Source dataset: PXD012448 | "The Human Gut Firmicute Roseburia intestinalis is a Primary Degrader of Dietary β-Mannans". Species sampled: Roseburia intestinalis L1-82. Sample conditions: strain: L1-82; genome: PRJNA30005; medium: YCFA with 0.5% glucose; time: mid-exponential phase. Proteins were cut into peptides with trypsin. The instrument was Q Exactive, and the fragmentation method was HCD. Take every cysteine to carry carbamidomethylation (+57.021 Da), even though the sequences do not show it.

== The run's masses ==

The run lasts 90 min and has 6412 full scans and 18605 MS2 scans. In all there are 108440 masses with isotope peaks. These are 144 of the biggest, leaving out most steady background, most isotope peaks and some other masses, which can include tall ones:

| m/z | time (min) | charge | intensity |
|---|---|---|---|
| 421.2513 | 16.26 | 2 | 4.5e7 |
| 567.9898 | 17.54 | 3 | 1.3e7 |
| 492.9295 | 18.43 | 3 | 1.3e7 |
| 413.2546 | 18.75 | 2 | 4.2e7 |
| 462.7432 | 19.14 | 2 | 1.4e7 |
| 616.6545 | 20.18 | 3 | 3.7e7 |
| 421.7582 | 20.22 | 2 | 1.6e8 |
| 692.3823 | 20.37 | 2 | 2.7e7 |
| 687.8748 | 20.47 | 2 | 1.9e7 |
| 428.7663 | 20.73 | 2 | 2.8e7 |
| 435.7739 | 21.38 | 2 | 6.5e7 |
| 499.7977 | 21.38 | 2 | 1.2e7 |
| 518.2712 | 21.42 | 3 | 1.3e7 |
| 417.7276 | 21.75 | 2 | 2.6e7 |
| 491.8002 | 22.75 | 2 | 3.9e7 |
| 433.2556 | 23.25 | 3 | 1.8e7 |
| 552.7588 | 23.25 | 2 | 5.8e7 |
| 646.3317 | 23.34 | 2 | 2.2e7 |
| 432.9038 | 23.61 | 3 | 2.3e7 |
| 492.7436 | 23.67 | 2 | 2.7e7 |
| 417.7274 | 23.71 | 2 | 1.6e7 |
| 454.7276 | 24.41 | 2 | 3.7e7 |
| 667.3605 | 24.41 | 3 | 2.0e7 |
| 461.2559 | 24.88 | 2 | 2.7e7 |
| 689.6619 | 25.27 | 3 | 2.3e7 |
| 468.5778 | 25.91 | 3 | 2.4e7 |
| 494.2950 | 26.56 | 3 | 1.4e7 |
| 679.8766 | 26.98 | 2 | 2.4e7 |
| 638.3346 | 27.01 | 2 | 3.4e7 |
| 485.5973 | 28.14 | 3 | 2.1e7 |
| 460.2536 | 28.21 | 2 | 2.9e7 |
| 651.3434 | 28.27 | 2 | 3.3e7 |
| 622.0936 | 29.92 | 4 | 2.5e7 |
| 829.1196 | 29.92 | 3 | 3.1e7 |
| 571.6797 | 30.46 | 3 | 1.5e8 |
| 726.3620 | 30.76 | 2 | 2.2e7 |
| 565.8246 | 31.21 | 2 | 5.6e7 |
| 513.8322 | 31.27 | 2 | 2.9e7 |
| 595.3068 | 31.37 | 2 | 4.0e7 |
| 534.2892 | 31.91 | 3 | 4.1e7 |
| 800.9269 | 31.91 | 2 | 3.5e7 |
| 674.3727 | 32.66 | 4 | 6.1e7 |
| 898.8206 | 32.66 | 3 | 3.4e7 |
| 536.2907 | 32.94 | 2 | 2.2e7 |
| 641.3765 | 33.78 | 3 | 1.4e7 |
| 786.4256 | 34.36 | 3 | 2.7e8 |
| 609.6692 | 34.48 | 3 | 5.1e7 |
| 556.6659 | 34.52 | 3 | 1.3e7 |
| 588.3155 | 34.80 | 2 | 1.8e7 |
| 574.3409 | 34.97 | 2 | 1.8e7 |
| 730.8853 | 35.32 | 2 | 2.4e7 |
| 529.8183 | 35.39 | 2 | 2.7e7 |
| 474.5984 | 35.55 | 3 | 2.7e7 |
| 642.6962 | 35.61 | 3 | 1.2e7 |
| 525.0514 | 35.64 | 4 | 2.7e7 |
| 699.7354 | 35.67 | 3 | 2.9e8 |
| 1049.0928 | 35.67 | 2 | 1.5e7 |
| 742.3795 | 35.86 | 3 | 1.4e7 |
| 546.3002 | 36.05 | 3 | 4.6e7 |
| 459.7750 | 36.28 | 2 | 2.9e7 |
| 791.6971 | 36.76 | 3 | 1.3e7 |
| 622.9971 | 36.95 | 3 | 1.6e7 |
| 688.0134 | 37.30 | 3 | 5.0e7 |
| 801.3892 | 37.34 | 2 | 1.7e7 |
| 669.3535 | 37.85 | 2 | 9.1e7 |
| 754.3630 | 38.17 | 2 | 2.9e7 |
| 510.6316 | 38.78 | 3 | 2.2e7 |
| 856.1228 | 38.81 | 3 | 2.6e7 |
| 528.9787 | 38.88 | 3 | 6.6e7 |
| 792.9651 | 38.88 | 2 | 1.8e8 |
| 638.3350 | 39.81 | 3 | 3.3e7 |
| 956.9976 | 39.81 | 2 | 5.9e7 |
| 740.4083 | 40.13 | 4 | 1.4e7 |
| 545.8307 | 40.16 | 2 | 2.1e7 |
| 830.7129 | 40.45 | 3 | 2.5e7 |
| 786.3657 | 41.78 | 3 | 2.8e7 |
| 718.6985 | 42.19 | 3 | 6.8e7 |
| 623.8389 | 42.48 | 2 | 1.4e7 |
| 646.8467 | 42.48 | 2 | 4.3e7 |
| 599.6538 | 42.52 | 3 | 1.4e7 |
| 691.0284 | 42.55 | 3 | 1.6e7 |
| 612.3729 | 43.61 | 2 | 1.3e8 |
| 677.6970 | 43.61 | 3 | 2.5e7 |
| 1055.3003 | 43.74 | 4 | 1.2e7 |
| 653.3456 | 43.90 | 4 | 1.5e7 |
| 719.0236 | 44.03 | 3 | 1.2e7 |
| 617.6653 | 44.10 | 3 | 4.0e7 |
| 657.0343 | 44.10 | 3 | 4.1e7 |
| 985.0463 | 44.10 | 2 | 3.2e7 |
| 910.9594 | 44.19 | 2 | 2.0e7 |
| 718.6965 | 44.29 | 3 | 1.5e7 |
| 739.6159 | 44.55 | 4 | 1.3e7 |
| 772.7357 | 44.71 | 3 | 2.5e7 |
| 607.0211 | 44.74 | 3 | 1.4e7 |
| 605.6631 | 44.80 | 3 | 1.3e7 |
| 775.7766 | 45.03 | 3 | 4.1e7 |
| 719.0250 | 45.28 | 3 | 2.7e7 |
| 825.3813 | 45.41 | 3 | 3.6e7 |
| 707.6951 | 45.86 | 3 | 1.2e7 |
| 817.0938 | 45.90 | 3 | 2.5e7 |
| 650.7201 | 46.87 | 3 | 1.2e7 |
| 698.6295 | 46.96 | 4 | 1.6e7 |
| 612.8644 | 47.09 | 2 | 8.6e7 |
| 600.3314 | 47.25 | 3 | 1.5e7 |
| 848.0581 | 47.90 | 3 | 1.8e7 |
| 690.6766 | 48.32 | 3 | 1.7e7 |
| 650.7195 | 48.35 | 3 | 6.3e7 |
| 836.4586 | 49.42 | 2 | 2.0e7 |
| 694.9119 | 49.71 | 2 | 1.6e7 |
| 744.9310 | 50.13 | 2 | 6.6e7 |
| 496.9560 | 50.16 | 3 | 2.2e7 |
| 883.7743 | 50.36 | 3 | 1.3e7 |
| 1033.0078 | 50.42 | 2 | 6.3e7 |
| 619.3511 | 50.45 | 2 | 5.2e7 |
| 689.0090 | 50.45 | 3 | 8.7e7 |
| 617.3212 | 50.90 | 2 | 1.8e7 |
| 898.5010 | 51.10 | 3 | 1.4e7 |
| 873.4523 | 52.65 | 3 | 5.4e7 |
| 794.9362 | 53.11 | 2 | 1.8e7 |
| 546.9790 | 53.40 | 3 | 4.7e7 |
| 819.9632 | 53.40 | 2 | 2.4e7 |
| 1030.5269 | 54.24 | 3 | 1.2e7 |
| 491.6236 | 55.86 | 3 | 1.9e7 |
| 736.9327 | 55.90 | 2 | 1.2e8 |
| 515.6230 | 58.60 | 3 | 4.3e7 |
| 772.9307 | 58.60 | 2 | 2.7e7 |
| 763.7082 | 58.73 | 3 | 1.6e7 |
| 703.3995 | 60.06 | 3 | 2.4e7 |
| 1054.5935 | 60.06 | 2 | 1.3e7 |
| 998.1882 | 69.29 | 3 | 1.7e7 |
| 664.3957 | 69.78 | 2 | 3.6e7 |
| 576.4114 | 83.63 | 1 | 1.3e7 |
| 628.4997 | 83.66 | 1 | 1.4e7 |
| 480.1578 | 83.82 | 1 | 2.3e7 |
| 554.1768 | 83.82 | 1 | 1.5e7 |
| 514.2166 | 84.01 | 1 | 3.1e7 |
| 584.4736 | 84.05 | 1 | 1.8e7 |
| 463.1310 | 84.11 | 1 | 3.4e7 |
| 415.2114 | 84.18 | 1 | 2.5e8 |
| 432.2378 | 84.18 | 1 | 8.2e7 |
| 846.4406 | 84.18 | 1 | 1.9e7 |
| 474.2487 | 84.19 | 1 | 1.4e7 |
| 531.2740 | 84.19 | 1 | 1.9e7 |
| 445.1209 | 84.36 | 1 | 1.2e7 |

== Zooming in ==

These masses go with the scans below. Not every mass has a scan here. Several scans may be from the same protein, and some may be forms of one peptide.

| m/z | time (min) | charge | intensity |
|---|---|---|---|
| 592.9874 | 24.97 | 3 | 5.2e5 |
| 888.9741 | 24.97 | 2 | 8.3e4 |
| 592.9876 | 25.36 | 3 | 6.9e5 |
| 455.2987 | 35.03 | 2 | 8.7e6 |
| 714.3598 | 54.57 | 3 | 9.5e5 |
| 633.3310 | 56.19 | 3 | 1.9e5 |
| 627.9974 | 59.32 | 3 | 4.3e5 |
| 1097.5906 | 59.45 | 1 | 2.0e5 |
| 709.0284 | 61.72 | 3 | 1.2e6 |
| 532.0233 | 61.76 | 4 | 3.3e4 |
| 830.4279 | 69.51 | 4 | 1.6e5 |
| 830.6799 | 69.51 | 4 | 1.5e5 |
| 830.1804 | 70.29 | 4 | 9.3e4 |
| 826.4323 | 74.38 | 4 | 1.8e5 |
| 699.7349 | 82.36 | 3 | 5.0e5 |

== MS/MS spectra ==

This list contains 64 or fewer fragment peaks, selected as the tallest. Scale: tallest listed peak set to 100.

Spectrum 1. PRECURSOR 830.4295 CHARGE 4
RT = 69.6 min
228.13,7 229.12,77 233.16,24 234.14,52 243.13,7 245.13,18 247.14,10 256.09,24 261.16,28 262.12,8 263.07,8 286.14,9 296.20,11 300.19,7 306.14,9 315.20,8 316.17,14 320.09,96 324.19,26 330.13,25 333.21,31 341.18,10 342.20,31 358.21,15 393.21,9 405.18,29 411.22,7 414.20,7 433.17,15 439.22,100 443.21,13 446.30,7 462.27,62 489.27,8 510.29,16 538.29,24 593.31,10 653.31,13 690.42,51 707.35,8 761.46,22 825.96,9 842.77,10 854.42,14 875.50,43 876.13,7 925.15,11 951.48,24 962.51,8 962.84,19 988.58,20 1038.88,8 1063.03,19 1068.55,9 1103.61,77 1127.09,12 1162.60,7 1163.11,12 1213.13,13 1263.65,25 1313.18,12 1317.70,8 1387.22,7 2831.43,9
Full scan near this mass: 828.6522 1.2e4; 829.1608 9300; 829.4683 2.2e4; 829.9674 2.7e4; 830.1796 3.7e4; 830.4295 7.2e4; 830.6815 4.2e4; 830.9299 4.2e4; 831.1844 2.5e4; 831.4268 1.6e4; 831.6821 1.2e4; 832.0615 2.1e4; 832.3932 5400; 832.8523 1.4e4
Peak assignments: 462.27 is y4, 593.31 is y5 +M, 707.35 is y6 +N, 854.42 is y7 +F, 1068.55 is y9 +TL, 825.96 is y14++, 1063.03 is y18++, 1127.09 is y19++ +K, 1162.60 is y20++ +A, 1213.13 is y21++ +T, 1263.65 is y22++ +T, 842.77 is y22+++, 1313.18 is y23++ +V, 962.51 is y25+++ +IF, 320.09 is b3 +GM[Oxidation]D, 433.17 is b4 +I, 256.09 is b3-CH4SO, 405.18 is a4, 316.17 is int PFA, 330.13 is int EEA, 342.20 is int DII, 489.27 is int DIIF, 962.84 is y25+++ M+1, 1163.11 is y20++ M+1
Proposed sequence: GM[Oxidation]DIIFVTTAKTDEEARELLTLFNMPFAK selected as M+1
Posterior probability: 99%
Protein: Large ribosomal subunit protein uL5 (rplE, C7GCZ3)

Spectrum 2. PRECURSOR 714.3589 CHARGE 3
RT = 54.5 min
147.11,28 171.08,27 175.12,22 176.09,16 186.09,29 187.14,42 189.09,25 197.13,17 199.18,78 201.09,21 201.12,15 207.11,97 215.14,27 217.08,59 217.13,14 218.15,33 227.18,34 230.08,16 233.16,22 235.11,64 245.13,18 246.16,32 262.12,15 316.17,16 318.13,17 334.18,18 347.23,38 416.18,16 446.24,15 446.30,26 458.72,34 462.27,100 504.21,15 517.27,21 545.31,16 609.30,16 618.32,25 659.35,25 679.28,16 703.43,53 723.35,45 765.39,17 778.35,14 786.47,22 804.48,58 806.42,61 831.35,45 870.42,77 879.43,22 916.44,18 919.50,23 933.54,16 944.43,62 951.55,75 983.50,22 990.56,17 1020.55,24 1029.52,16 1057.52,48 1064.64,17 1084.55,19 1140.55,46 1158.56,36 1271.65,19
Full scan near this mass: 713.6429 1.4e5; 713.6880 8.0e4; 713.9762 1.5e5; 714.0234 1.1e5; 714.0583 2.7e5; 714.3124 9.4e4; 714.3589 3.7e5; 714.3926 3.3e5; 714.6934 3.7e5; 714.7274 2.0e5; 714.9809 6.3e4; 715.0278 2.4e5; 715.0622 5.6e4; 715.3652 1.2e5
Peak assignments: 147.11 is y1 +K, 218.15 is y2 +A, 462.27 is y4 +PF, 609.30 is y5 +M[Oxidation], 723.35 is y6 +N, 870.42 is y7 +F, 983.50 is y8 +L, 1084.55 is y9 +T, 217.08 is b2 +TD, 831.35 is b7, 416.18 is b7++, 944.43 is b8 +L, 1057.52 is b9 +L, 1158.56 is b10 +T, 1271.65 is b11 +L, 201.12 is y2-NH3, 545.31 is y5-CH4SO, 659.35 is y6-CH4SO, 806.42 is y7-CH4SO, 919.50 is y8-CH4SO, 1020.55 is y9-CH4SO, 1140.55 is b10-H2O, 189.09 is a2, 318.13 is a3, 916.44 is a8, 1029.52 is a9, 316.17 is int PFA
Proposed sequence: TDEEARELLTLFNM[Oxidation]PFAK
Posterior probability: 99%
Protein: Large ribosomal subunit protein uL5 (rplE, C7GCZ3)
Probably mixed in: IITTDFAEGQIFTGTVVSIK, charge 3, m/z 714.06; its peaks: 227.18 is b2, 347.23 is y3, 446.30 is y4, 703.43 is y7, 804.48 is y8, 951.55 is y9, 1064.64 is y10

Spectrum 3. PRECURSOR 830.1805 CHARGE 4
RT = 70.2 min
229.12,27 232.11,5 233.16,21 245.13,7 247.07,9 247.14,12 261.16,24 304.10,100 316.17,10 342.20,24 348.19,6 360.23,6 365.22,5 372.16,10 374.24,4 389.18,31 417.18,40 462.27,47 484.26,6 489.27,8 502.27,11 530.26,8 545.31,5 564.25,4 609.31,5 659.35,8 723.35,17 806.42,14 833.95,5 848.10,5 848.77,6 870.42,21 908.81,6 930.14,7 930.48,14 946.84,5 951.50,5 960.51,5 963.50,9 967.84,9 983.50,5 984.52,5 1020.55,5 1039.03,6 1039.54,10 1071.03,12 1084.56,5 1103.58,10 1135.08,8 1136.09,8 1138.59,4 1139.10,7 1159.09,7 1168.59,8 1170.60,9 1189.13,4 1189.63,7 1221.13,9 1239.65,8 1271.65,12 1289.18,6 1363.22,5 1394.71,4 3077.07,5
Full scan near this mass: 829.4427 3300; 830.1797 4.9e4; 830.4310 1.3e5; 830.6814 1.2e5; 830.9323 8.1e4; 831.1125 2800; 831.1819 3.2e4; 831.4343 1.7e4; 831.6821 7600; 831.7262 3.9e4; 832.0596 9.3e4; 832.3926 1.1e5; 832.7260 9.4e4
Against scan 2, this peptide measures about 1176.64 Da heavier. Recurring here: that scan's y4, y5, y6, y7, y8 and y9.
Peak assignments: 365.22 is y3 +FAK, 462.27 is y4 +P, 609.31 is y5 +M[Oxidation], 723.35 is y6 +N, 870.42 is y7 +F, 983.50 is y8 +L, 1084.56 is y9 +T, 833.95 is y14++, 1071.03 is y18++, 1135.08 is y19++ +K, 1170.60 is y20++ +A, 1221.13 is y21++ +T, 1271.65 is y22++ +T, 848.10 is y22+++, 1394.71 is y24++ +FV, 930.14 is y24+++, 967.84 is y25+++ +I, 304.10 is b3 +GMD, 417.18 is b4 +I, 530.26 is b5 +I, 348.19 is y3-NH3, 545.31 is y5-CH4SO, 659.35 is y6-CH4SO, 806.42 is y7-CH4SO, 1020.55 is y9-CH4SO, 1039.03 is y18-CH4SO++, 1138.59 is y20-CH4SO++, 1189.13 is y21-CH4SO++, 1239.65 is y22-CH4SO++, 1159.09 is b21-H2O++, 389.18 is a4, 502.27 is a5, 229.12 is int DI, 233.16 is int IF-CO, 245.13 is int PF, 247.07 is int MD, 247.14 is int FV, 261.16 is int IF, 316.17 is int PFA, 342.20 is int DII, 360.23 is int IFV, 374.24 is int IIF, 489.27 is int DIIF, 930.48 is y24+++ M+1, 1039.54 is y18-CH4SO++ M+1, 1139.10 is y20-CH4SO++ M+1, 1189.63 is y21-CH4SO++ M+1
Proposed sequence: GMDIIFVTTAKTDEEARELLTLFNM[Oxidation]PFAK
Posterior probability: 99%
Protein: Large ribosomal subunit protein uL5 (rplE, C7GCZ3)

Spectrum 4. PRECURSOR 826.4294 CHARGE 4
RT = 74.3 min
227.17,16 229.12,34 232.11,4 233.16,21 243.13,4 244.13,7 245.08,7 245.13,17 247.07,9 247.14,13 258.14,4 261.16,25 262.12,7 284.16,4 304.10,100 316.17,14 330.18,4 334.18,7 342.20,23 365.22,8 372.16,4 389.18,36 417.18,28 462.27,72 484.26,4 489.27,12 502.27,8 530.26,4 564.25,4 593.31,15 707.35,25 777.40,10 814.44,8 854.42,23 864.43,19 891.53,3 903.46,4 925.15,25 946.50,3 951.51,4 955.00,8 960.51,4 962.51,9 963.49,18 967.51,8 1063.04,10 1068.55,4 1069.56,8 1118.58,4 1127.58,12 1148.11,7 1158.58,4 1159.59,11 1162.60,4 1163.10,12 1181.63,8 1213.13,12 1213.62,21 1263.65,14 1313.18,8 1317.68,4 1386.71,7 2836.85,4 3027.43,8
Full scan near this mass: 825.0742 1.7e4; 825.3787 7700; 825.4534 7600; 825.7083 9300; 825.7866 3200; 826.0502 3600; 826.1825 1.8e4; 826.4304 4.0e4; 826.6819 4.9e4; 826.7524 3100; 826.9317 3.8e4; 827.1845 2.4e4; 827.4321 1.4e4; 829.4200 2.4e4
Peak assignments: 365.22 is y3 +FAK, 462.27 is y4 +P, 593.31 is y5 +M, 707.35 is y6 +N, 854.42 is y7 +F, 967.51 is y8 +L, 484.26 is y8++, 1068.55 is y9 +T, 1181.63 is y10 +L, 955.00 is y16++, 1063.04 is y18++ +TD, 1162.60 is y20++ +AK, 1213.13 is y21++ +T, 1263.65 is y22++ +T, 1313.18 is y23++ +V, 1386.71 is y24++ +F, 962.51 is y25+++ +I, 304.10 is b3 +GMD, 417.18 is b4 +I, 530.26 is b5 +I, 1159.59 is b21-NH3++, 389.18 is a4, 502.27 is a5, 227.17 is int II, 229.12 is int DI, 233.16 is int IF-CO, 243.13 is int EL, 245.08 is int DE, 245.13 is int PF, 247.07 is int MD, 247.14 is int FV, 261.16 is int IF, 262.12 is int FN, 316.17 is int PFA, 342.20 is int DII, 489.27 is int DIIF, 1069.56 is y9 M+1, 1163.10 is y20++ M+1, 1213.62 is y21++ M+1
Proposed sequence: GMDIIFVTTAKTDEEARELLTLFNMPFAK selected as M+1
Posterior probability: 99%
Protein: Large ribosomal subunit protein uL5 (rplE, C7GCZ3)

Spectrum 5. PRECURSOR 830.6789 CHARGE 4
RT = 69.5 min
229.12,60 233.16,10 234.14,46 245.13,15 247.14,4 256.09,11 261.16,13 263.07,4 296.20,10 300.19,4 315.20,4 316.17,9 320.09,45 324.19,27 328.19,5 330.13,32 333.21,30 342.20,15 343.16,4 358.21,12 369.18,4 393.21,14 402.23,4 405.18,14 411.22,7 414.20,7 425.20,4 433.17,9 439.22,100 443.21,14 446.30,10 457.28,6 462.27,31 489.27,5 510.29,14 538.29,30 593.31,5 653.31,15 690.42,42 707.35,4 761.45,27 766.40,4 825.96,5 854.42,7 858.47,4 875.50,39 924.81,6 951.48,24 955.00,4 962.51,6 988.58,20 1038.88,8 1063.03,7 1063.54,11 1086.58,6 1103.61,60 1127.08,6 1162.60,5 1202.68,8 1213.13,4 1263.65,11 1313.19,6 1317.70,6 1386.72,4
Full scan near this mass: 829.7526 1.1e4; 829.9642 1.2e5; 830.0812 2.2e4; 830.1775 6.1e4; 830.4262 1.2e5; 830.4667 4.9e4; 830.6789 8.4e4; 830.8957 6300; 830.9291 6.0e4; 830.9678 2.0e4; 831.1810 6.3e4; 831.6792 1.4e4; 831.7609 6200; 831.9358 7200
Peak assignments: 462.27 is y4, 593.31 is y5 +M, 707.35 is y6 +N, 854.42 is y7 +F, 825.96 is y14++, 955.00 is y16++ +EE, 1063.03 is y18++ +TD, 1127.08 is y19++ +K, 1162.60 is y20++ +A, 1213.13 is y21++ +T, 1263.65 is y22++ +T, 1313.19 is y23++ +V, 1386.72 is y24++ +F, 924.81 is y24+++, 962.51 is y25+++ +I, 320.09 is b3 +GM[Oxidation]D, 433.17 is b4 +I, 256.09 is b3-CH4SO, 369.18 is b4-CH4SO, 405.18 is a4, 1063.54 is y18++ M+1
Proposed sequence: GM[Oxidation]DIIFVTTAKTDEEARELLTLFNMPFAK selected as M+2
Posterior probability: 99%
Protein: Large ribosomal subunit protein uL5 (rplE, C7GCZ3)

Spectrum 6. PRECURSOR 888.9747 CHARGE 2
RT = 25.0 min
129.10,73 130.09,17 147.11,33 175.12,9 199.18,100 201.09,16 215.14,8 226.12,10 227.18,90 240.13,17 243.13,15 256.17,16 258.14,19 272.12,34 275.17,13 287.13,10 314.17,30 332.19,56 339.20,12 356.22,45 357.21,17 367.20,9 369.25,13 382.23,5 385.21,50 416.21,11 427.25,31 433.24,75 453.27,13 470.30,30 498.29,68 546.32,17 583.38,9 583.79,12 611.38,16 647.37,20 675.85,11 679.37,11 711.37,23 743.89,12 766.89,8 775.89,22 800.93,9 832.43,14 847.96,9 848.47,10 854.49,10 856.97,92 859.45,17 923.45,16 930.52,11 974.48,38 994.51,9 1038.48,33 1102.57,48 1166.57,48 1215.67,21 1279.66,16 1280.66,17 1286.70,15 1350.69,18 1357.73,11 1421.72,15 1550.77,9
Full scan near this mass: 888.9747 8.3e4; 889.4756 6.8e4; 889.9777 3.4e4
Peak assignments: 147.11 is y1 +K, 275.17 is y2 +Q, 332.19 is y3 +G, 433.24 is y4 +T, 546.32 is y5 +I, 647.37 is y6 +T, 923.45 is y8 +M[Oxidation]E, 1038.48 is y9 +D, 1166.57 is y10 +K, 583.79 is y10++, 1279.66 is y11 +I, 1350.69 is y12 +A, 675.85 is y12++, 1421.72 is y13 +A, 711.37 is y13++, 1550.77 is y14 +E, 775.89 is y14++, 832.43 is y15++ +L, 227.18 is b2 +LL, 356.22 is b3 +E, 427.25 is b4 +A, 498.29 is b5 +A, 611.38 is b6 +I, 854.49 is b8 +KD, 129.10 is y1-H2O, 130.09 is y1-NH3, 258.14 is y2-NH3, 416.21 is y4-NH3, 859.45 is y8-CH4SO, 974.48 is y9-CH4SO, 1102.57 is y10-CH4SO, 1286.70 is y12-CH4SO, 1357.73 is y13-CH4SO, 679.37 is y13-CH4SO++, 743.89 is y14-CH4SO++, 766.89 is y14-H2O++, 199.18 is a2, 470.30 is a5, 583.38 is a6, 856.97 is precursor-CH4SO++, 201.09 is int EA, 215.14 is int TI, 243.13 is int LE, 256.17 is int AAI, 272.12 is int EAA, 287.13 is int TGQ, 314.17 is int LEA, 357.21 is int IKD, 385.21 is int LEAA, 1280.66 is y11 M+1
Proposed sequence: LLEAAIKDM[Oxidation]ETITGQK
Posterior probability: 99%
Protein: Large ribosomal subunit protein uL5 (rplE, C7GCZ3)

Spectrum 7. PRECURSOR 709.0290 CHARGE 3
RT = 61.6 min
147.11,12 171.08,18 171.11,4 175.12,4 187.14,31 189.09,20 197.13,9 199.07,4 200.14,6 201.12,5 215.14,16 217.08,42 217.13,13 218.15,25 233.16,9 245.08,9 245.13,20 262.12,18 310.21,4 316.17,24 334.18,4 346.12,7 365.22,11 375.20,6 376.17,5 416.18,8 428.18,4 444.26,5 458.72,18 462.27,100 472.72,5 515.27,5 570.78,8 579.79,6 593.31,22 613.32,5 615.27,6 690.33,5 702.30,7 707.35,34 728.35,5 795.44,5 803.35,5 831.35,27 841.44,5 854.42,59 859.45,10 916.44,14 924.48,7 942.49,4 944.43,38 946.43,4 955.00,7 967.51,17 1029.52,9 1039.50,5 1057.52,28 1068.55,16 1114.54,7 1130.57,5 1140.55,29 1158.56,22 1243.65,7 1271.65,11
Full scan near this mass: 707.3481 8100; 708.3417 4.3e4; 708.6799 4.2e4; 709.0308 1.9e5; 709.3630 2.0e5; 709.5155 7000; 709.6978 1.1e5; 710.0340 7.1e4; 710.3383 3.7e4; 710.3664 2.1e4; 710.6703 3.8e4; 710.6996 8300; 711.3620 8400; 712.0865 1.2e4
Against scan 2, the neutral mass is about 15.99 Da lighter. Shared peaks include that scan's b7++, b8, b9, b10, b11, y1, y2 and y4. Shifted by that mass: that scan's y5 to 593.31, y6 to 707.35, y7 to 854.42, y8 to 967.51, y9 to 1068.55.
Peak assignments: 147.11 is y1 +K, 218.15 is y2 +A, 365.22 is y3 +F, 462.27 is y4 +P, 593.31 is y5 +M, 707.35 is y6 +N, 854.42 is y7 +F, 967.51 is y8 +L, 1068.55 is y9 +T, 955.00 is y16++, 217.08 is b2 +TD, 346.12 is b3 +E, 702.30 is b6 +EAR, 831.35 is b7 +E, 416.18 is b7++, 944.43 is b8 +L, 472.72 is b8++, 1057.52 is b9 +L, 1158.56 is b10 +T, 579.79 is b10++, 1271.65 is b11 +L, 200.14 is y2-H2O, 201.12 is y2-NH3, 444.26 is y4-H2O, 690.33 is y6-NH3, 199.07 is b2-H2O, 1039.50 is b9-H2O, 1140.55 is b10-H2O, 570.78 is b10-H2O++, 189.09 is a2, 803.35 is a7, 916.44 is a8, 1029.52 is a9, 1130.57 is a10, 1243.65 is a11, 187.14 is int LT-CO, 197.13 is int LT-H2O, 215.14 is int LT, 217.13 is int PF-CO, 245.08 is int DE, 245.13 is int PF, 262.12 is int FN, 316.17 is int PFA, 375.20 is int LFN, 376.17 is int MPF
Proposed sequence: TDEEARELLTLFNMPFAK
Posterior probability: 99%
Protein: Large ribosomal subunit protein uL5 (rplE, C7GCZ3)

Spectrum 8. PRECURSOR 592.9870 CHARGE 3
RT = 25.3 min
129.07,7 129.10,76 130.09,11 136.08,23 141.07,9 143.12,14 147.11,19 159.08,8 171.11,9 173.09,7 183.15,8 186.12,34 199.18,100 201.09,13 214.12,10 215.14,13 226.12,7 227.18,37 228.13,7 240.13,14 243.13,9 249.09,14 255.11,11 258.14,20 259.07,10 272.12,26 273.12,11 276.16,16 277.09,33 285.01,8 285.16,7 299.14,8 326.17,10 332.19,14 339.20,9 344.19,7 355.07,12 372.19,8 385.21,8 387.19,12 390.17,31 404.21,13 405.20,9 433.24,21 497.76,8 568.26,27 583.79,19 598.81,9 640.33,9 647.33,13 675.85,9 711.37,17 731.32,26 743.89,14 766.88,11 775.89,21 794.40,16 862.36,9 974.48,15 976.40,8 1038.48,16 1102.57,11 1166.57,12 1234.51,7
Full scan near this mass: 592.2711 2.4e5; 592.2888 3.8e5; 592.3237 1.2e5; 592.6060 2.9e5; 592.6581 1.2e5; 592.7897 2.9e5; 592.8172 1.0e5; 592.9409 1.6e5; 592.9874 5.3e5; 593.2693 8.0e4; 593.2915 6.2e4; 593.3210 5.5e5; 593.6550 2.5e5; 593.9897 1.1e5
The same neutral mass as scan 6, in a different charge state and at about the same time. Shared peaks include that scan's y3, y4, y9, y10, y10++, y12++, y13++ and y14++.
Peak assignments: 147.11 is y1 +K, 332.19 is y3 +GQ, 433.24 is y4 +T, 1038.48 is y9, 1166.57 is y10 +K, 583.79 is y10++, 640.33 is y11++ +I, 675.85 is y12++ +A, 711.37 is y13++ +A, 775.89 is y14++ +E, 227.18 is b2 +LL, 129.10 is y1-H2O, 130.09 is y1-NH3, 258.14 is y2-NH3, 974.48 is y9-CH4SO, 1102.57 is y10-CH4SO, 743.89 is y14-CH4SO++, 766.88 is y14-H2O++, 199.18 is a2, 272.12 is int EAA, 385.21 is int LEAA
Proposed sequence: LLEAAIKDM[Oxidation]ETITGQK
Posterior probability: 99%
Protein: Large ribosomal subunit protein uL5 (rplE, C7GCZ3)
Probably mixed in: GTNVAVGAENMYYEEK, charge 3, m/z 592.27; its peaks: 159.08 is b2, 273.12 is b3, 276.16 is y2, 372.19 is b4, 405.20 is y3, 568.26 is y4, 731.32 is y5, 862.36 is y6, 976.40 is y7

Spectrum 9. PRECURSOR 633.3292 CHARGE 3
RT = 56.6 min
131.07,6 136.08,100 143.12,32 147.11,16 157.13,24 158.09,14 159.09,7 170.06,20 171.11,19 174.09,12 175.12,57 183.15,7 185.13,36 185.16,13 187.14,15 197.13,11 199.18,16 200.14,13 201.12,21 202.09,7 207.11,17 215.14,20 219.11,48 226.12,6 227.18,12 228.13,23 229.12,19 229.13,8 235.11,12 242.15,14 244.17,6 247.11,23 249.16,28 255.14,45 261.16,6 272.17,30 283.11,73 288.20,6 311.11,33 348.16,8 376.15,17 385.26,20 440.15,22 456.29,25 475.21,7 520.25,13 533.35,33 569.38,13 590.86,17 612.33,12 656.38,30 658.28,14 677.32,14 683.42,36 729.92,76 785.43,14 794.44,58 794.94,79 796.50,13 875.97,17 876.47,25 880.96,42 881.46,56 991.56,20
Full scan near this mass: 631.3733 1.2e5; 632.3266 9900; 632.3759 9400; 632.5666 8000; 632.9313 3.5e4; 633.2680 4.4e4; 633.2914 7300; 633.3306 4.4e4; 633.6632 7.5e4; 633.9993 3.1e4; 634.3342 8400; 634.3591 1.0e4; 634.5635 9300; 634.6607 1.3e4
Peak assignments: 175.12 is y1 +R, 272.17 is y2 +P, 385.26 is y3 +L, 456.29 is y4 +A, 569.38 is y5 +L, 683.42 is y6 +N, 796.50 is y7 +I, 533.35 is y9++ +RL, 590.86 is y10++ +D, 656.38 is y11++ +M, 729.92 is y12++ +F, 794.44 is y13++ +E, 875.97 is y14++ +Y, 311.11 is b2 +M[Oxidation]Y, 440.15 is b3 +E, 158.09 is y1-NH3, 255.14 is y2-NH3, 785.43 is y13-H2O++, 247.11 is b2-CH4SO, 376.15 is b3-CH4SO, 283.11 is a2, 157.13 is int LA-CO, 185.13 is int LA, 199.18 is int LI-CO, 200.14 is int IN-CO, 227.18 is int LI, 228.13 is int IN, 136.08 is imm Y, 794.94 is y13++ M+1, 876.47 is y14++ M+1
Proposed sequence: M[Oxidation]YEFMDRLINLALPR
Posterior probability: 99%
Protein: Large ribosomal subunit protein uL5 (rplE, C7GCZ3)

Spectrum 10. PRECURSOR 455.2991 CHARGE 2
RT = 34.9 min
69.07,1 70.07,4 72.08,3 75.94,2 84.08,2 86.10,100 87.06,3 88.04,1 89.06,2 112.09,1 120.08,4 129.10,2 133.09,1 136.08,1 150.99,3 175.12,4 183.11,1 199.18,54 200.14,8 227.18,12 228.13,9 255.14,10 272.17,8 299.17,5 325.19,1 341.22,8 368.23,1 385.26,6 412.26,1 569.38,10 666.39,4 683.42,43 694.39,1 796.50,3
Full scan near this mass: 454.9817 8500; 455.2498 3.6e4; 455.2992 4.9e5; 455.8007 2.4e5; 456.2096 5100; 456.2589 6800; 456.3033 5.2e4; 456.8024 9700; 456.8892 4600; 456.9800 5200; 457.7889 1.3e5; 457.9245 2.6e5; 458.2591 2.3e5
Compared with scan 9, this peptide measures about 988.38 Da lighter. Shared peaks include scan 9's y1, y2, y3, y5, y6 and y7.
Peak assignments: 175.12 is y1 +R, 272.17 is y2 +P, 385.26 is y3 +L, 569.38 is y5 +LA, 683.42 is y6 +N, 796.50 is y7 +I, 227.18 is b2 +LI, 341.22 is b3 +N, 255.14 is y2-NH3, 368.23 is y3-NH3, 666.39 is y6-NH3, 199.18 is a2, 200.14 is int IN-CO, 228.13 is int IN, 299.17 is int NLA, 412.26 is int INLA, 70.07 is imm P, 86.10 is imm L/I, 87.06 is imm N, 112.09 is imm R-NH3
Proposed sequence: LINLALPR
Posterior probability: 99%
Protein: Large ribosomal subunit protein uL5 (rplE, C7GCZ3)

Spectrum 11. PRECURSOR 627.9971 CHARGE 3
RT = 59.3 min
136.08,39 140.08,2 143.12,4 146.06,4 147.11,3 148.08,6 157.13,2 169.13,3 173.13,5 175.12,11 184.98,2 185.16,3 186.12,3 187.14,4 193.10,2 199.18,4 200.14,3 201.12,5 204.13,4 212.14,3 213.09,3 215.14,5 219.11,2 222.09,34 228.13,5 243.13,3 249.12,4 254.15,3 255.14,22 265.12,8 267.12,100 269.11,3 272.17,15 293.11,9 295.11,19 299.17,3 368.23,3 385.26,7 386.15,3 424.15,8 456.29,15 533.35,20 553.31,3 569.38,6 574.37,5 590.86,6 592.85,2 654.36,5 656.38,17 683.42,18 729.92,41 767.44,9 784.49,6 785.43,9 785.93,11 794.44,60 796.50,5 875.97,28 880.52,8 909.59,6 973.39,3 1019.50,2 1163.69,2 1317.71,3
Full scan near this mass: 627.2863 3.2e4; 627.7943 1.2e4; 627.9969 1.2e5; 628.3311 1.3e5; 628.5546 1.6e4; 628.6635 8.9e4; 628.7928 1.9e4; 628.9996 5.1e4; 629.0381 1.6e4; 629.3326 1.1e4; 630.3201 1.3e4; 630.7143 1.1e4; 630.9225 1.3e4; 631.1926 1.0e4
Against scan 9, this peptide measures about 16.00 Da lighter. Recurring here: that scan's y6, y7, y9++, y10++, y11++, y12++, y13++ and y14++. Shifted by that mass: scan 9's b2 to 295.11, b3 to 424.15.
Peak assignments: 175.12 is y1 +R, 272.17 is y2 +P, 385.26 is y3 +L, 456.29 is y4 +A, 569.38 is y5 +L, 683.42 is y6 +N, 796.50 is y7 +I, 909.59 is y8 +L, 533.35 is y9++ +R, 590.86 is y10++ +D, 656.38 is y11++ +M, 729.92 is y12++ +F, 794.44 is y13++ +E, 875.97 is y14++ +Y, 295.11 is b2 +MY, 424.15 is b3 +E, 973.39 is b7, 255.14 is y2-NH3, 368.23 is y3-NH3, 1163.69 is y10-NH3, 785.43 is y13-H2O++, 267.12 is a2, 200.14 is int IN-CO, 228.13 is int IN, 265.12 is int YE-CO, 293.11 is int YE, 299.17 is int NLA, 136.08 is imm Y, 785.93 is y13-H2O++ M+1
Proposed sequence: MYEFMDRLINLALPR
Posterior probability: 99%
Protein: Large ribosomal subunit protein uL5 (rplE, C7GCZ3)

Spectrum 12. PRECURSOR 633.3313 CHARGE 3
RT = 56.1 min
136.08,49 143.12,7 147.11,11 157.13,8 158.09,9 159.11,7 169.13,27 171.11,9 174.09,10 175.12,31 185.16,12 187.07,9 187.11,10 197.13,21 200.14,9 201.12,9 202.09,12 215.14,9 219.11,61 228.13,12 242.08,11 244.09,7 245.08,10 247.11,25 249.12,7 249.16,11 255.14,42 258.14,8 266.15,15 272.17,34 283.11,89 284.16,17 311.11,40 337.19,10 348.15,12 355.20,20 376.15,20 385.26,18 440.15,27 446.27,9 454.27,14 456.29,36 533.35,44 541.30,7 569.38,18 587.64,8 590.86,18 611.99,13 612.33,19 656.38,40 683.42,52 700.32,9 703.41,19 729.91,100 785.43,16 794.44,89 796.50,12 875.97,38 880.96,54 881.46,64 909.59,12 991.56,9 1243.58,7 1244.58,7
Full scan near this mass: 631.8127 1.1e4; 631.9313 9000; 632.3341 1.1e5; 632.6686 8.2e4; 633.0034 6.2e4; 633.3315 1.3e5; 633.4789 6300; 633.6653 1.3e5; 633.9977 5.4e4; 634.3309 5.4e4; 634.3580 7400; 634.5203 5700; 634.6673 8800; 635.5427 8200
Same precursor as scan 9 and at about the same time. Recurring here: that scan's y6, y7, y9++, y10++, y11++, y12++, y13++ and y14++.
Peak assignments: 175.12 is y1 +R, 272.17 is y2 +P, 385.26 is y3 +L, 456.29 is y4 +A, 569.38 is y5 +L, 683.42 is y6 +N, 796.50 is y7 +I, 909.59 is y8 +L, 533.35 is y9++ +R, 590.86 is y10++ +D, 656.38 is y11++ +M, 729.91 is y12++ +F, 794.44 is y13++ +E, 875.97 is y14++ +Y, 311.11 is b2 +M[Oxidation]Y, 440.15 is b3 +E, 158.09 is y1-NH3, 255.14 is y2-NH3, 785.43 is y13-H2O++, 247.11 is b2-CH4SO, 376.15 is b3-CH4SO, 283.11 is a2, 611.99 is precursor-CH4SO+++, 200.14 is int IN-CO, 228.13 is int IN, 136.08 is imm Y, 612.33 is precursor-CH4SO+++ M+1
Proposed sequence: M[Oxidation]YEFMDRLINLALPR
Posterior probability: 99%
Protein: Large ribosomal subunit protein uL5 (rplE, C7GCZ3)

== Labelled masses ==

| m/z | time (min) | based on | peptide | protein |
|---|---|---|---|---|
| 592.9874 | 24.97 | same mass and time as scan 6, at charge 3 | LLEAAIKDM[Oxidation]ETITGQK | rplE |
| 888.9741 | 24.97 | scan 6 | LLEAAIKDM[Oxidation]ETITGQK | rplE |
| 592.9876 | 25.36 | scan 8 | LLEAAIKDM[Oxidation]ETITGQK | rplE |
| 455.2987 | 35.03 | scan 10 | LINLALPR | rplE |
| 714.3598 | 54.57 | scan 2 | TDEEARELLTLFNM[Oxidation]PFAK | rplE |
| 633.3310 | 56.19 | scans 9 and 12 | M[Oxidation]YEFMDRLINLALPR | rplE |
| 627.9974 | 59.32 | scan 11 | MYEFMDRLINLALPR | rplE |
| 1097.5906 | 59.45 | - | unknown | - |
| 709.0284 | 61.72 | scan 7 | TDEEARELLTLFNMPFAK | rplE |
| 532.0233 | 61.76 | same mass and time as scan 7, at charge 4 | TDEEARELLTLFNMPFAK | rplE |
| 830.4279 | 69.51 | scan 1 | GM[Oxidation]DIIFVTTAKTDEEARELLTLFNMPFAK selected as M+1 | rplE |
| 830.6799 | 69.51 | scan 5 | GM[Oxidation]DIIFVTTAKTDEEARELLTLFNMPFAK selected as M+2 | rplE |
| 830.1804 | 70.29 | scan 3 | GMDIIFVTTAKTDEEARELLTLFNM[Oxidation]PFAK | rplE |
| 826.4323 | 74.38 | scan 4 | GMDIIFVTTAKTDEEARELLTLFNMPFAK selected as M+1 | rplE |
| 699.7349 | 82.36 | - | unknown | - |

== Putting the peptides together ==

- Scans 1, 2, 3, 4, 5, 6, 7, 8, 9, 10, 11 and 12: 5 peptides of Large ribosomal subunit protein uL5 (rplE, C7GCZ3). These scans cover residues 49-64, 96-110 and 151-179 of its 179 residues.